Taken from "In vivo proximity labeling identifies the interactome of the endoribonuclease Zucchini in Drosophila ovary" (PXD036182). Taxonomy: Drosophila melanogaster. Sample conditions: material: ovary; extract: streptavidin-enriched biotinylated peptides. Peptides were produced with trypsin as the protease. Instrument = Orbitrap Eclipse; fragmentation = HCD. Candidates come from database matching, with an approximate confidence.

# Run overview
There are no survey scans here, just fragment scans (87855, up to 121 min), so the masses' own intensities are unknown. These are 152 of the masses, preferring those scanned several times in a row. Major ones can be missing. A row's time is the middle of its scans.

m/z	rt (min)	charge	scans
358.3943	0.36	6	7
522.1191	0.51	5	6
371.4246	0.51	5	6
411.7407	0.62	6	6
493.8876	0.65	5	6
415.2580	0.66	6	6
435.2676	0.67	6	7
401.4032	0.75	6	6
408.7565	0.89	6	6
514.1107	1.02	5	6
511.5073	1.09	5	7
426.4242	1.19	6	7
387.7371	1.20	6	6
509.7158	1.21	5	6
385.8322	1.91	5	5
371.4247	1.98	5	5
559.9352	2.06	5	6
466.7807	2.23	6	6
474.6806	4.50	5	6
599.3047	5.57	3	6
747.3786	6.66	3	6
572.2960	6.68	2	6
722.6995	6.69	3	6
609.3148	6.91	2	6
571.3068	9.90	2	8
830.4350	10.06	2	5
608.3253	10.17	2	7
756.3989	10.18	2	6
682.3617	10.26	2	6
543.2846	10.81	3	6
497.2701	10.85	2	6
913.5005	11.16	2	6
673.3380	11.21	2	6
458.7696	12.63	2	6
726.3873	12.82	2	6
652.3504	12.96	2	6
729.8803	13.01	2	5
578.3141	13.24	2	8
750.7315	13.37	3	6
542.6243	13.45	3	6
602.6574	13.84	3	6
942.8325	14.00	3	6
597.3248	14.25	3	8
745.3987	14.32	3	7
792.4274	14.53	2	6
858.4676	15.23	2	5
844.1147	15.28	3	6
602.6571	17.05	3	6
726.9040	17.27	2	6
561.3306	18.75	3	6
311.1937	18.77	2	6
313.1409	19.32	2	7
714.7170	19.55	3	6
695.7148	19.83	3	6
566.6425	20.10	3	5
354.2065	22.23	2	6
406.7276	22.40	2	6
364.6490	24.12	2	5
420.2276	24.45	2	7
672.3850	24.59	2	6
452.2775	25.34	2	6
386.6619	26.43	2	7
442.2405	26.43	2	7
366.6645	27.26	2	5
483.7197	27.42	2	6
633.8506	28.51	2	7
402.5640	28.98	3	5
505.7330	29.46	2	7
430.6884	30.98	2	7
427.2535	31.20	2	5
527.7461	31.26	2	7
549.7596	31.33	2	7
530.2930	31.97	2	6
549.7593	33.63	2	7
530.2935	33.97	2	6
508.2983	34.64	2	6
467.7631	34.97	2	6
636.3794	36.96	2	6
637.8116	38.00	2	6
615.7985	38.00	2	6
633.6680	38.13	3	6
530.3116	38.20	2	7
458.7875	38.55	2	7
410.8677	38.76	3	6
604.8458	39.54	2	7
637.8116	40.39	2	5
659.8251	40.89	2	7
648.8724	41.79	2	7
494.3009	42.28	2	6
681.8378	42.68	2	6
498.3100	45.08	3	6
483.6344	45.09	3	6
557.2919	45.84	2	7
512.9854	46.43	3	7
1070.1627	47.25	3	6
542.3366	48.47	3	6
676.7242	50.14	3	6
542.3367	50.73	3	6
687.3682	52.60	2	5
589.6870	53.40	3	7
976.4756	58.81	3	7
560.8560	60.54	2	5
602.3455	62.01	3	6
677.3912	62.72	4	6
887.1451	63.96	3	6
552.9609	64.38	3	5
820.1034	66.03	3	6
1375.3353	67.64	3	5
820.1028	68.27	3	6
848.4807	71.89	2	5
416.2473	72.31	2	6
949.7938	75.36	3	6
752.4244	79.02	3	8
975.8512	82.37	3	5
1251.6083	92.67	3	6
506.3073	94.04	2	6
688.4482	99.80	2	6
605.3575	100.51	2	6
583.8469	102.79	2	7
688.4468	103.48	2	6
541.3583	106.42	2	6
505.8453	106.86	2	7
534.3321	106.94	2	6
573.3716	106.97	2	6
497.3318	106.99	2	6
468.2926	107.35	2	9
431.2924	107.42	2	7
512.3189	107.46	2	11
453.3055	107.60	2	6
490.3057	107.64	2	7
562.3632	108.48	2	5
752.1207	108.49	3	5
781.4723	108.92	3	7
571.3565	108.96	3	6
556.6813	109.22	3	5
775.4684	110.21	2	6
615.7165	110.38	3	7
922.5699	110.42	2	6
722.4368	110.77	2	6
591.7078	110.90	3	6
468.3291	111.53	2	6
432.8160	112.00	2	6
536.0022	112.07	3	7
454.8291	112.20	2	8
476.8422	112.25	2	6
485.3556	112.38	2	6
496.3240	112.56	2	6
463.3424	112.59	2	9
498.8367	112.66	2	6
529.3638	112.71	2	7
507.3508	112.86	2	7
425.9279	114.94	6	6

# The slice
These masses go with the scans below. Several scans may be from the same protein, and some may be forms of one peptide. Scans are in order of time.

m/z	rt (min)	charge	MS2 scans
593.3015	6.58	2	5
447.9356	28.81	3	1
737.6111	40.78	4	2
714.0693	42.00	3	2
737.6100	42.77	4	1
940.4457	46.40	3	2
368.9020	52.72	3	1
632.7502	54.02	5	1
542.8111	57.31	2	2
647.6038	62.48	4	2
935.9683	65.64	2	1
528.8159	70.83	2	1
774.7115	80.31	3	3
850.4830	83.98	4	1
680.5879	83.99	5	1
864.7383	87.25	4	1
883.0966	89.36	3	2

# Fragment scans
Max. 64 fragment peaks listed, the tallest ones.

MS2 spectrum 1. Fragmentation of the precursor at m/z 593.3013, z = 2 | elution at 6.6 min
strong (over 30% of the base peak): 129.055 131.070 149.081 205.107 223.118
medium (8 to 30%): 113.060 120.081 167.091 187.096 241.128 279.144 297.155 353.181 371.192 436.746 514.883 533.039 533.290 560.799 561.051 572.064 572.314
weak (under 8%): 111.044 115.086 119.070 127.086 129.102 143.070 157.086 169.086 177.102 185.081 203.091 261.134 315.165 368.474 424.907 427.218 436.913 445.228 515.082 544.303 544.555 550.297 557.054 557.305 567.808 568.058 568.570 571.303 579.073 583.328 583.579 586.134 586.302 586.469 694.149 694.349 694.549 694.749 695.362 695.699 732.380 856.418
Fragment annotation: no assignments
Peptide: no reliable match

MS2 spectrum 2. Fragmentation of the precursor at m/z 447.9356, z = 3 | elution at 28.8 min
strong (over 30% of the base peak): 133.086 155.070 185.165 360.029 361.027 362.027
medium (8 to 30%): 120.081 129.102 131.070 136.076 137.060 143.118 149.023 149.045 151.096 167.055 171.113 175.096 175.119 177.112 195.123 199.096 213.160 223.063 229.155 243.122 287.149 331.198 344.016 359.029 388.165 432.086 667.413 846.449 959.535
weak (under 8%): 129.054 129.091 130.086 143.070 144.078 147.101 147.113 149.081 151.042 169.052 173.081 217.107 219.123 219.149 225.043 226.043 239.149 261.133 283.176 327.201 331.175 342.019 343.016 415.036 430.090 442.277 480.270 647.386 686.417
Fragment annotation:
y1: 147.113
y3: 331.198
y6: 686.417
y7: 846.449
y8: 959.535
y8(2+): 480.270
b2: 213.160
y1-H2O: 129.102
y1-NH3: 130.086
a2: 185.165
Peptide: LVAVLC[Carbamidomethyl]NLKPSK (prob. 90%)
Source protein: Tyrosine--tRNA ligase (TyrRS, Q9VV60)

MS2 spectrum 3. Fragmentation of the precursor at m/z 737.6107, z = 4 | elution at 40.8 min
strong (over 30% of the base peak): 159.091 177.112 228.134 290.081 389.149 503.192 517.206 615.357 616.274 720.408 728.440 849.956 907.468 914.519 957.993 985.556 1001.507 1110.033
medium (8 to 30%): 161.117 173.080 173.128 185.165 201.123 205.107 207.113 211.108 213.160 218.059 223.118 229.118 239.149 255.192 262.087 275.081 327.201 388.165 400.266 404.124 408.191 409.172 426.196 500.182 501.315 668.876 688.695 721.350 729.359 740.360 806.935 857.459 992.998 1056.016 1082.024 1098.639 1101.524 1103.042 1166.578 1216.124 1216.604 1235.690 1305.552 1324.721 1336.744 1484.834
Fragment annotation:
y3: 400.266
y4: 501.315
y5: 615.357
y6: 728.440
y7: 914.519
y8: 985.556
y9: 1098.639
y10: 1235.690
y11: 1336.744
y11(2+): 668.876
y14(2+): 849.956
y15(2+): 907.468
y16(2+): 957.993
y17(2+): 1001.507
y18(3+): 721.350
y19(2+): 1110.033
y19(3+): 740.360
y20(2+): 1166.578
b2: 228.134
b3: 388.165
b4: 517.206
b5: 616.274
b6: 729.359
y17-NH3(2+): 992.998
y19-NH3(2+): 1101.524
b2-NH3: 211.108
b4-NH3: 500.182
internal-VI-CO: 185.165
internal-EV-CO: 201.123
internal-VI: 213.160
internal-GC[Carbamidomethyl]: 218.059
internal-EV: 229.118
internal-C[Carbamidomethyl]E-CO: 262.087
internal-NC[Carbamidomethyl]: 275.081
internal-C[Carbamidomethyl]E: 290.081
internal-C[Carbamidomethyl]EV: 389.149
internal-NC[Carbamidomethyl]E: 404.124
internal-NC[Carbamidomethyl]EV: 503.192
immonium W: 159.091
Peptide: INC[Carbamidomethyl]EVIGC[Carbamidomethyl]STDSQFTHLAWINTPRK (prob. 99%)
Source protein: Peroxiredoxin 2 (Prx2, Q9V3P0)

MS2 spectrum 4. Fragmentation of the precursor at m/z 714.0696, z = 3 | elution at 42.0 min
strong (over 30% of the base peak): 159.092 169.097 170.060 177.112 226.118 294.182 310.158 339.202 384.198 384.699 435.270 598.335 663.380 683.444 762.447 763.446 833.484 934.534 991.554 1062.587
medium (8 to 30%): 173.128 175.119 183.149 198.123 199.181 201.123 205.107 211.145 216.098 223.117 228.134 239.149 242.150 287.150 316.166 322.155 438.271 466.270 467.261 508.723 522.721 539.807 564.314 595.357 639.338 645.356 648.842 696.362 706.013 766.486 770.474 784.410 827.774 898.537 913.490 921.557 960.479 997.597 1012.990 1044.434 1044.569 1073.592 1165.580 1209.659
Fragment annotation:
y2: 294.182
y5: 564.314
y6: 663.380
y7: 762.447
y8: 833.484
y9: 934.534
y10: 991.554
y11: 1062.587
y12: 1209.659
b2: 226.118
b3: 339.202
b4: 467.261
b5: 595.357
b7: 763.446
b9(2+): 466.270
b10(2+): 539.807
y11-H2O: 1044.569
b13-H2O(2+): 645.356
a2: 198.123
internal-PAF: 316.166
Peptide: PQLQKPAPAFAGTAVVNGVFK (prob. 99%)
Source protein: Peroxiredoxin 2 (Prx2, Q9V3P0)

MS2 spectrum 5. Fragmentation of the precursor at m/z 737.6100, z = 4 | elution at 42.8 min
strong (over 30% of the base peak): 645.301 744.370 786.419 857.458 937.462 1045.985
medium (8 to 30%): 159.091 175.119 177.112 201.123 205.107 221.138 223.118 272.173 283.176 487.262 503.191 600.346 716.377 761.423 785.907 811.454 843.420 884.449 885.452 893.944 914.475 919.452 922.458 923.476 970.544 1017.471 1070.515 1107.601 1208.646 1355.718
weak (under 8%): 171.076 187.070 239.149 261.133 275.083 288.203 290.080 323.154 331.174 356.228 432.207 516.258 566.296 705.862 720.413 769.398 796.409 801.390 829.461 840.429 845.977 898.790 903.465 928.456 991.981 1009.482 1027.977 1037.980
Fragment annotation:
y1: 175.119
y2: 272.173
y4: 487.262
y5: 600.346
y6: 786.419
y8: 970.544
y9: 1107.601
y10: 1208.646
y11: 1355.718
y13(2+): 785.907
y14(2+): 843.420
y15(2+): 893.944
y16(2+): 937.462
y17(2+): 1017.471
b3: 356.228
b4: 516.258
b5: 645.301
b5(2+): 323.154
b6: 744.370
b7: 857.458
b8: 914.475
b18(2+): 1045.985
y6-NH3: 769.398
y16-H2O(2+): 928.456
b7-NH3: 840.429
a6: 716.377
a7: 829.461
internal-NC[Carbamidomethyl]: 275.083
internal-C[Carbamidomethyl]E: 290.080
internal-NC[Carbamidomethyl]EV: 503.191
immonium W: 159.091
Peptide: KINC[Carbamidomethyl]EVIGC[Carbamidomethyl]STDSQFTHLAWINTPR (prob. 99%)
Source protein: Peroxiredoxin 2 (Prx2, Q9V3P0)

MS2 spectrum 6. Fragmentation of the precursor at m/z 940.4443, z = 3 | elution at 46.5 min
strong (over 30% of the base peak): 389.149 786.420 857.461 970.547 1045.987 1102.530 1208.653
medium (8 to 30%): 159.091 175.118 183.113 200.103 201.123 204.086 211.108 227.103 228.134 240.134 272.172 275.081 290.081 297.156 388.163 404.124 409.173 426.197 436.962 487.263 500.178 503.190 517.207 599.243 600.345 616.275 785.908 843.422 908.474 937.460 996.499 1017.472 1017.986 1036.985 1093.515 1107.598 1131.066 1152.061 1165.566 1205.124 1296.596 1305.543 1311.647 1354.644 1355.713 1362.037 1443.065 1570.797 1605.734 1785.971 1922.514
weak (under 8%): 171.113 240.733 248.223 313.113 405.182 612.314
Relative to scan 5, this peptide measures about 128.10 Da lighter. The peaks in common include that scan's y6, y8, y9, y10, y11, y13(2+), y14(2+) and y16(2+). Moved by the same mass: that scan's b3 to 228.134 (b2 here), b4 to 388.163 (b3 here), b5 to 517.207 (b4 here), b6 to 616.275 (b5 here).
Fragment annotation:
y1: 175.118
y2: 272.172
y4: 487.263
y5: 600.345
y6: 786.420
y7: 857.461
y8: 970.547
y9: 1107.598
y10: 1208.653
y11: 1355.713
y13: 1570.797
y13(2+): 785.908
y14(2+): 843.422
y16(2+): 937.460
y18(2+): 1045.987
y19(2+): 1102.530
y20(2+): 1152.061
y22(2+): 1296.596
b2: 228.134
b3: 388.163
b4: 517.207
b5: 616.275
y18-H2O(2+): 1036.985
y19-H2O(2+): 1093.515
b2-NH3: 211.108
b4-NH3: 500.178
b5-NH3: 599.243
internal-IG: 171.113
internal-NC[Carbamidomethyl]: 275.081
internal-C[Carbamidomethyl]E: 290.081
internal-C[Carbamidomethyl]EV: 389.149
internal-NC[Carbamidomethyl]E: 404.124
internal-NC[Carbamidomethyl]EV: 503.190
immonium W: 159.091
Peptide: INC[Carbamidomethyl]EVIGC[Carbamidomethyl]STDSQFTHLAWINTPR (prob. 99%)
Source protein: Peroxiredoxin 2 (Prx2, Q9V3P0)

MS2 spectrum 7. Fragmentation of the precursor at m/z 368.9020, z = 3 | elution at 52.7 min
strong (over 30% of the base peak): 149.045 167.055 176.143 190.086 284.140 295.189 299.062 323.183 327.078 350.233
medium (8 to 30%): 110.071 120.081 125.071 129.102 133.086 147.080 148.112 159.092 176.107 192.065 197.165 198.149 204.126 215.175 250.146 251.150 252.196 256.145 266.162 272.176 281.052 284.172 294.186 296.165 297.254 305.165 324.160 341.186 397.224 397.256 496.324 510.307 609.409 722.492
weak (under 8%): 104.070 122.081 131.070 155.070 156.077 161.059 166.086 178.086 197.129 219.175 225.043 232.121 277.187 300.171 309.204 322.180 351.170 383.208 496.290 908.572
Fragment annotation:
y2: 284.172
y3: 397.256
y4: 496.324
y5: 609.409
y6: 722.492
y7: 908.572
b2: 197.129
b3: 383.208
b4: 496.290
y1-H2O: 129.102
y2-H2O: 266.162
immonium H: 110.071
immonium W: 159.092
Peptide: VPWLLVLHK (prob. 90%)
Source protein: Nedd8-activating enzyme E1 regulatory subunit (APP-BP1, Q9VTE9)

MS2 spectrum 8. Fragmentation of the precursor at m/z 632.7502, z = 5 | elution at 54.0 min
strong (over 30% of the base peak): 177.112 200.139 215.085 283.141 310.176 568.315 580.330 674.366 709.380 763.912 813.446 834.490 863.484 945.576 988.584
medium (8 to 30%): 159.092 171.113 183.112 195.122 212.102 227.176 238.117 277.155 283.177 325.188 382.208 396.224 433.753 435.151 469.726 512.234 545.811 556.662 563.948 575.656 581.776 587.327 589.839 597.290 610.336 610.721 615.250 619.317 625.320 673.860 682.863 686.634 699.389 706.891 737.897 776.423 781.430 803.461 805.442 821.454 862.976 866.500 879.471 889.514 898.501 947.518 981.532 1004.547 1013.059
Fragment annotation:
y2: 310.176
y4: 512.234
y5: 625.320
y7: 866.500
y7(2+): 433.753
y8: 981.532
y12(2+): 706.891
y13(2+): 763.912
y14(2+): 813.446
y15(2+): 862.976
y15(3+): 575.656
y16(2+): 898.501
y19(2+): 1013.059
b2: 283.141
b3: 396.224
b10(2+): 568.315
b13(2+): 682.863
y19-NH3(2+): 1004.547
b13-H2O(2+): 673.860
b14-H2O(2+): 709.380
internal-AV: 171.113
y15(2+) iso1: 863.484
Peptide: [Carbamidomethyl]-PQLQKPAPAFAGTAVVNGVFKDIKLSDYK (prob. 70%)
Source protein: Peroxiredoxin 2 (Prx2, Q9V3P0), if the peptide is right

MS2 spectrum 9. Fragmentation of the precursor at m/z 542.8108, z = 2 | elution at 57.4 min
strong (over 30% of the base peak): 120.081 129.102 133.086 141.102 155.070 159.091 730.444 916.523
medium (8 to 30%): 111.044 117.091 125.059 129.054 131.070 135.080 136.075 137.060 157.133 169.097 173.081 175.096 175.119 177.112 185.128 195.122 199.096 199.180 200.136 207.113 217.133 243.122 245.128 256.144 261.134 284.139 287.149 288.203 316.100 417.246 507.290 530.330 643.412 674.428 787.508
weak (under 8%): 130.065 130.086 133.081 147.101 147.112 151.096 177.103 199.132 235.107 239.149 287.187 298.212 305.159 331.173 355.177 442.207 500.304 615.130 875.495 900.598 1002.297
Fragment annotation:
y1: 175.119
y2: 288.203
y3: 417.246
y4: 530.330
y5: 643.412
y6: 730.444
y7: 916.523
y8(2+): 507.290
b2: 169.097
b3: 355.177
b4: 442.207
a2: 141.102
immonium W: 159.091
Peptide: APWSLLELR (prob. 99%)
Source protein: Tyrosine--tRNA ligase (TyrRS, Q9VV60)

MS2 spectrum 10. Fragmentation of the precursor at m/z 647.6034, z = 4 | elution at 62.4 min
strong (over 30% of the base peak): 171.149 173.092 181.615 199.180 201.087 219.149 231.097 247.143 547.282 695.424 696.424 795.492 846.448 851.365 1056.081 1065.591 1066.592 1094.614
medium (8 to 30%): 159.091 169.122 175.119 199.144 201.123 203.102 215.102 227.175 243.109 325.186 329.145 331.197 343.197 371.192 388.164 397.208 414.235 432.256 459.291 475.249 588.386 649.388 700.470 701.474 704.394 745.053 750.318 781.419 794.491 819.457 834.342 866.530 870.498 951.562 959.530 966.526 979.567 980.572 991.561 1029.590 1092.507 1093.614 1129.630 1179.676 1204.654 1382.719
Compared with scan 2, this peptide measures about 1245.60 Da heavier. The peaks in common include scan 2's y3, y7 and y8.
Fragment annotation:
y3: 331.197
y4: 459.291
y7: 846.448
y8: 959.530
y10: 1129.630
y15(2+): 870.498
y17(2+): 991.561
y18(2+): 1056.081
y18(3+): 704.394
b2: 247.143
a2: 219.149
Peptide: FVTEEELNQRLVAVLC[Carbamidomethyl]NLKPSK (prob. 90%)
Source protein: Tyrosine--tRNA ligase (TyrRS, Q9VV60)
Probable co-eluting peptide: VVNNAVFFLIR (2+), giving y1 175.119, b2 199.144, y5 695.424, y6 794.491, y8 979.567, y9 1093.614

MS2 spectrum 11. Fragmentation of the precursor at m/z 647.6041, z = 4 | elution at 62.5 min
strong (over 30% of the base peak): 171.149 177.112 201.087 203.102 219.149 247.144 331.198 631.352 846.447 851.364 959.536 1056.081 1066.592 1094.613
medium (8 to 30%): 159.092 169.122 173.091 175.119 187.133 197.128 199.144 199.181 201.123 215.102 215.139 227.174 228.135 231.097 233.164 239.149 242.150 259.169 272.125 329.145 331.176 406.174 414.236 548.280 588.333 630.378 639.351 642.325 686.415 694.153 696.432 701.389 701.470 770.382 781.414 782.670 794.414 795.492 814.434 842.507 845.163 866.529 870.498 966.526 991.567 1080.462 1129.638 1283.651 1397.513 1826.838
The same precursor as scan 10 and at about the same time. Recurring here: that scan's b2, y3, y7, y8, y10, y15(2+), y17(2+) and y18(2+).
Fragment annotation:
y3: 331.198
y6: 686.415
y7: 846.447
y8: 959.536
y10: 1129.638
y15(2+): 870.498
y17(2+): 991.567
y18(2+): 1056.081
b2: 247.144
b21(3+): 814.434
a2: 219.149
Peptide: FVTEEELNQRLVAVLC[Carbamidomethyl]NLKPSK (prob. 90%)
Source protein: Tyrosine--tRNA ligase (TyrRS, Q9VV60)

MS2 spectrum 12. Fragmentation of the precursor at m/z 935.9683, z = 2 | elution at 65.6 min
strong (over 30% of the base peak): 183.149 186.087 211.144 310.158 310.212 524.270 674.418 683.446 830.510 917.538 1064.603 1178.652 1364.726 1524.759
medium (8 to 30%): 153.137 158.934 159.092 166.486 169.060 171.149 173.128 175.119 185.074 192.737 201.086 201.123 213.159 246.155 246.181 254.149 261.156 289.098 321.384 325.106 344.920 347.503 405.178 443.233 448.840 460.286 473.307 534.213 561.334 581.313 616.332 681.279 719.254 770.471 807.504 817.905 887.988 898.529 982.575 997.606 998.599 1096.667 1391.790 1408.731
Fragment annotation:
y1: 175.119
y2: 246.155
y4: 460.286
y5: 561.334
y6: 674.418
y8: 830.510
y9: 917.538
y10: 1064.603
y11: 1178.652
y12: 1364.726
y13: 1524.759
y11-NH3(2+): 581.313
y14-H2O(2+): 817.905
immonium W: 159.092
Peptide: FAQC[Carbamidomethyl]WNFSGVLTTIAR (prob. 99%)
Source protein: protein-glutamine gamma-glutamyltransferase (Tg, Q9VLU2)

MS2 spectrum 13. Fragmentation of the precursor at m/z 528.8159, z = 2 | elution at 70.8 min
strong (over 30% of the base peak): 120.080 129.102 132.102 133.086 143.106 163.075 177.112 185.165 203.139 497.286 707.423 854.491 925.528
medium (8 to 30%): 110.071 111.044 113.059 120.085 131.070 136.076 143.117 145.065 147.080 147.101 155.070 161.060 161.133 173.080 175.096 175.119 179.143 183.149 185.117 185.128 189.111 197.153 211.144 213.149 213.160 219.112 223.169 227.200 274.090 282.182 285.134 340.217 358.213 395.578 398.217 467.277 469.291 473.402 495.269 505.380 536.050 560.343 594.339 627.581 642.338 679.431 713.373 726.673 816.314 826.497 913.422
Fragment annotation:
y1: 132.102
y2: 203.139
y5: 560.343
b2: 213.160
b4: 497.286
b5: 594.339
b6: 707.423
b7: 854.491
b8: 925.528
y2-H2O: 185.128
a2: 185.165
a4: 469.291
a6: 679.431
a7: 826.497
internal-PIF: 358.213
internal-IFH: 398.217
internal-IFHP: 495.269
immonium H: 110.071
immonium F: 120.080
Peptide: VIFHPIFAL (prob. 99%)
Source protein: Lissencephaly-1 homolog (Lis-1, Q7KNS3)

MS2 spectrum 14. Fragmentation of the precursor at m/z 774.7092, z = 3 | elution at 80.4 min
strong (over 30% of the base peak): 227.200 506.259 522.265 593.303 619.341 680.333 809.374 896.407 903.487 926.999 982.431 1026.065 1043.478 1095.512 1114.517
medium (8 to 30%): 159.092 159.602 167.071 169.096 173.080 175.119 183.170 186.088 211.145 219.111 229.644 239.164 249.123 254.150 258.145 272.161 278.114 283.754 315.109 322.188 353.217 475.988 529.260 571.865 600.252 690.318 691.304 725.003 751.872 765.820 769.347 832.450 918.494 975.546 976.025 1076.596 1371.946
Fragment annotation:
y1: 175.119
y2: 322.188
y4: 522.265
y5: 593.303
y6: 680.333
y7: 809.374
y8: 896.407
y9: 1043.478
y10: 1114.517
b2: 249.123
b8: 982.431
b9: 1095.512
Peptide: FTFVC[Carbamidomethyl]PTEIIAFSESAAEFR (prob. 99%)
Source protein: Peroxiredoxin 2 (Prx2, Q9V3P0)

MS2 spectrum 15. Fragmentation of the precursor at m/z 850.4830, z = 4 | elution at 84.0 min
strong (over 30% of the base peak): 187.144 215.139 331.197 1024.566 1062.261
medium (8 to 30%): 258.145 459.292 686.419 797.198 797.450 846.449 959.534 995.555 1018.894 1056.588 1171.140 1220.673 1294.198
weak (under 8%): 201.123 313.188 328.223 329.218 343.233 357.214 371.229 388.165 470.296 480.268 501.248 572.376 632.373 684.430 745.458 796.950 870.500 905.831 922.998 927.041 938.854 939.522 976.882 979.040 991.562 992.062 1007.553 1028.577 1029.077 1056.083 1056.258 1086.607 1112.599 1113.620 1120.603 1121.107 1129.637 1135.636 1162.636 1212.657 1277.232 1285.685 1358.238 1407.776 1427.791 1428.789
Compared with scan 11, the neutral mass is about 811.52 Da heavier. Shared peaks include that scan's y3, y6, y7, y8, y10, y15(2+), y17(2+) and y18(2+).
Fragment annotation:
y3: 331.197
y4: 459.292
y5: 572.376
y6: 686.419
y7: 846.449
y8: 959.534
y8(2+): 480.268
y10: 1129.637
y15(2+): 870.500
y16(2+): 927.041
y17(2+): 991.562
y18(2+): 1056.083
y19(2+): 1120.603
y22(2+): 1294.198
y23(2+): 1358.238
y23(3+): 905.831
y24(2+): 1407.776
y24(3+): 938.854
y26(3+): 995.555
y27(3+): 1024.566
y28(3+): 1062.261
y28(4+): 796.950
b2: 215.139
b3: 328.223
b7: 684.430
b20(2+): 1135.636
b23(2+): 1277.232
y3-H2O: 313.188
y22-NH3(2+): 1285.685
b21-NH3(2+): 1162.636
a2: 187.144
internal-IS: 201.123
internal-ISG: 258.145
internal-SGLV: 357.214
internal-IISG: 371.229
internal-LC[Carbamidomethyl]N: 388.165
internal-LC[Carbamidomethyl]NL: 501.248
y28(4+) iso1: 797.198
y28(4+) iso2: 797.450
y17(2+) iso1: 992.062
y19(2+) iso1: 1121.107
Peptide: TIISGLVKFVTEEELNQRLVAVLC[Carbamidomethyl]NLKPSK (prob. 99%)
Source protein: Tyrosine--tRNA ligase (TyrRS, Q9VV60)

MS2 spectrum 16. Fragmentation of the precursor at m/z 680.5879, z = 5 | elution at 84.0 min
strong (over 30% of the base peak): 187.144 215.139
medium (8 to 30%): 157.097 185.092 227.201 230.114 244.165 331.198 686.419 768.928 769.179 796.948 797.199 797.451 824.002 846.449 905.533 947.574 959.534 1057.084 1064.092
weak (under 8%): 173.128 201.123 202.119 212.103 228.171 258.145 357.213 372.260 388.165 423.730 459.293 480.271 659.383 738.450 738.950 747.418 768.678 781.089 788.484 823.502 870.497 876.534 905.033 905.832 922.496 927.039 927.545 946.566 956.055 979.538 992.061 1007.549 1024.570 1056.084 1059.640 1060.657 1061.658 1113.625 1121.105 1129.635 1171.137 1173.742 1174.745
The same neutral mass as scan 15, at another charge and at about the same time. Recurring here: scan 15's y8, y8(2+), y10, y15(2+), y16(2+), y18(2+), y23(3+) and y27(3+).
Fragment annotation:
y3: 331.198
y4: 459.293
y6: 686.419
y7: 846.449
y7(2+): 423.730
y8: 959.534
y8(2+): 480.271
y10: 1129.635
y15(2+): 870.497
y16(2+): 927.039
y18(2+): 1056.084
y20(3+): 781.089
y23(3+): 905.832
y27(3+): 1024.570
b2: 215.139
y3-H2O(2+): 157.097
a2: 187.144
internal-IS-CO: 173.128
internal-PS: 185.092
internal-IS: 201.123
internal-VK: 228.171
internal-ISG: 258.145
internal-SGLV: 357.213
internal-LC[Carbamidomethyl]N: 388.165
y16(2+) iso1: 927.545
Peptide: TIISGLVKFVTEEELNQRLVAVLC[Carbamidomethyl]NLKPSK (prob. 99%)
Source protein: Tyrosine--tRNA ligase (TyrRS, Q9VV60)

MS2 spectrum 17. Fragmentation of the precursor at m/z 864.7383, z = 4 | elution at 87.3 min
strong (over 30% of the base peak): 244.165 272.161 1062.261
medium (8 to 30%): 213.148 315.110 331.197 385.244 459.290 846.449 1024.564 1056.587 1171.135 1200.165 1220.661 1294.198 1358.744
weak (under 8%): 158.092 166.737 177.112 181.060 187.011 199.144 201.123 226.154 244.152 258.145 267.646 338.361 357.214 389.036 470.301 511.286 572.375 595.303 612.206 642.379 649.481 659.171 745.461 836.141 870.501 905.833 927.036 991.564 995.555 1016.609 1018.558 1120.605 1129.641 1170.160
Against scan 16, this peptide measures about 57.02 Da heavier. Recurring here: scan 16's y3, y4, y7, y10, y15(2+), y16(2+), y23(3+) and y27(3+). Shifted by that mass: scan 16's b2 to 272.161.
Fragment annotation:
y3: 331.197
y4: 459.290
y5: 572.375
y7: 846.449
y10: 1129.641
y15(2+): 870.501
y16(2+): 927.036
y17(2+): 991.564
y19(2+): 1120.605
y20(2+): 1171.135
y21(2+): 1220.661
y22(2+): 1294.198
y23(3+): 905.833
y26(3+): 995.555
y27(3+): 1024.564
y28(3+): 1062.261
b2: 272.161
b3: 385.244
b6: 642.379
b9: 1016.609
b5-H2O: 511.286
a2: 244.165
internal-IS: 201.123
internal-KP: 226.154
internal-ISG: 258.145
internal-SGLV: 357.214
Peptide: [Carbamidomethyl]-TIISGLVKFVTEEELNQRLVAVLC[Carbamidomethyl]NLKPSK (prob. 65%)
Source protein: Tyrosine--tRNA ligase (TyrRS, Q9VV60), if the peptide is right

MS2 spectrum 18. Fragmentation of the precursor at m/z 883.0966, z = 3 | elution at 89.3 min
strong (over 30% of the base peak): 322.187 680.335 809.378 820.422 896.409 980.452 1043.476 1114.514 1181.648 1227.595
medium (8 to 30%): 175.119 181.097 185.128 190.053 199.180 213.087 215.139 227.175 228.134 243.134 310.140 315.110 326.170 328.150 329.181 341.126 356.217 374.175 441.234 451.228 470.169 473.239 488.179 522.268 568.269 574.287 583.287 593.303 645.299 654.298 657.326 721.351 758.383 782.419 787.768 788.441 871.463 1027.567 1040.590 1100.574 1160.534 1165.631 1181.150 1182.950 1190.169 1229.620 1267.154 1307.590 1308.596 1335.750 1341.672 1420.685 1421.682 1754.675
Against scan 14, the neutral mass is about 325.16 Da heavier. Shared peaks include scan 14's y2, y4, y5, y6, y7, y8, y9 and y10. Moved by the same mass: that scan's b2 to 574.287 (b5 here), b8 to 1307.590 (b11 here), b9 to 1420.685 (b12 here).
Fragment annotation:
y1: 175.119
y2: 322.187
y3: 451.228
y4: 522.268
y5: 593.303
y6: 680.335
y7: 809.378
y8: 896.409
y9: 1043.476
y10: 1114.514
y11: 1227.595
b3: 326.170
b4: 473.239
b5: 574.287
b6: 721.351
b7: 820.422
b8: 980.452
b11: 1307.590
b12: 1420.685
b10-H2O: 1160.534
internal-IA: 185.128
internal-II-CO: 199.180
internal-EI-CO: 215.139
internal-II: 227.175
internal-EI: 243.134
internal-PTE-H2O: 310.140
internal-PTE: 328.150
internal-EII: 356.217
internal-PTEI: 441.234
internal-C[Carbamidomethyl]PTE: 488.179
b11 iso1: 1308.596
b12 iso1: 1421.682
Peptide: PLDFTFVC[Carbamidomethyl]PTEIIAFSESAAEFR (prob. 99%)
Source protein: Peroxiredoxin 2 (Prx2, Q9V3P0)

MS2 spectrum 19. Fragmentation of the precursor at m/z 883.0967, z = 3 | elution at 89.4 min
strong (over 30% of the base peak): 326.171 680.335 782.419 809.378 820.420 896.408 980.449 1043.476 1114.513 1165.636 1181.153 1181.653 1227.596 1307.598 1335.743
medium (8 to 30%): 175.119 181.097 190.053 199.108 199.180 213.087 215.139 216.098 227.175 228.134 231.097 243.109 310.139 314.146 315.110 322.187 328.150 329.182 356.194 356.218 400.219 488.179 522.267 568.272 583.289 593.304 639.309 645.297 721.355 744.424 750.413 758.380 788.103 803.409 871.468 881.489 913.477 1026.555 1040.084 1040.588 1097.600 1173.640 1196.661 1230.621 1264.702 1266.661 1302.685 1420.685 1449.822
Same precursor as scan 18 and at about the same time. Recurring here: that scan's y4, y5, y6, y7, y8, y9, y10 and y11.
Fragment annotation:
y1: 175.119
y2: 322.187
y4: 522.267
y5: 593.304
y6: 680.335
y7: 809.378
y8: 896.408
y9: 1043.476
y10: 1114.513
y11: 1227.596
b3: 326.171
b6: 721.355
b7: 820.420
b8: 980.449
b11: 1307.598
b12: 1420.685
internal-PTE-H2O: 310.139
internal-PTE: 328.150
internal-EII: 356.218
internal-C[Carbamidomethyl]PTE: 488.179
Peptide: PLDFTFVC[Carbamidomethyl]PTEIIAFSESAAEFR (prob. 99%)
Source protein: Peroxiredoxin 2 (Prx2, Q9V3P0)

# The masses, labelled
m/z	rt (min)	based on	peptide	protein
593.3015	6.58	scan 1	unknown	-
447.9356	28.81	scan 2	LVAVLC[Carbamidomethyl]NLKPSK	TyrRS
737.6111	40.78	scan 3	INC[Carbamidomethyl]EVIGC[Carbamidomethyl]STDSQFTHLAWINTPRK	Prx2
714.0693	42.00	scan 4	PQLQKPAPAFAGTAVVNGVFK	Prx2
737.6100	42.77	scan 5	KINC[Carbamidomethyl]EVIGC[Carbamidomethyl]STDSQFTHLAWINTPR	Prx2
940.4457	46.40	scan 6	INC[Carbamidomethyl]EVIGC[Carbamidomethyl]STDSQFTHLAWINTPR	Prx2
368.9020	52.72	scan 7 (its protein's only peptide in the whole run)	VPWLLVLHK	APP-BP1 (rests on one peptide)
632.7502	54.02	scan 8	[Carbamidomethyl]-PQLQKPAPAFAGTAVVNGVFKDIKLSDYK (uncertain)	Prx2, if the peptide is right
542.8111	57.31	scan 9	APWSLLELR	TyrRS
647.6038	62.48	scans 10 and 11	FVTEEELNQRLVAVLC[Carbamidomethyl]NLKPSK	TyrRS
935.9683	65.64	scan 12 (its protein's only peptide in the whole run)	FAQC[Carbamidomethyl]WNFSGVLTTIAR	protein-glutamine gamma-glutamyltransferase (Q9VLU2) (rests on one peptide)
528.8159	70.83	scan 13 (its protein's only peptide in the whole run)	VIFHPIFAL	Lis-1 (rests on one peptide)
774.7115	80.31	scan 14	FTFVC[Carbamidomethyl]PTEIIAFSESAAEFR	Prx2
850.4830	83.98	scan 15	TIISGLVKFVTEEELNQRLVAVLC[Carbamidomethyl]NLKPSK	TyrRS
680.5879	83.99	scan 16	TIISGLVKFVTEEELNQRLVAVLC[Carbamidomethyl]NLKPSK	TyrRS
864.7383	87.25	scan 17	[Carbamidomethyl]-TIISGLVKFVTEEELNQRLVAVLC[Carbamidomethyl]NLKPSK (uncertain)	TyrRS, if the peptide is right
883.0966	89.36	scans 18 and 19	PLDFTFVC[Carbamidomethyl]PTEIIAFSESAAEFR	Prx2

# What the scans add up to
- Scans 2, 9, 10, 11, 15 and 16: 4 peptides of Tyrosine--tRNA ligase (TyrRS, Q9VV60). These scans cover residues 84-92 and 400-429 of its 525 residues. Scan 17 may belong here too.
- Scans 3, 4, 5, 6, 14, 18 and 19: 6 peptides of Peroxiredoxin 2 (Prx2, Q9V3P0). These scans cover residues 2-22 and 40-88 of its 194 residues. Scan 8 may belong here too.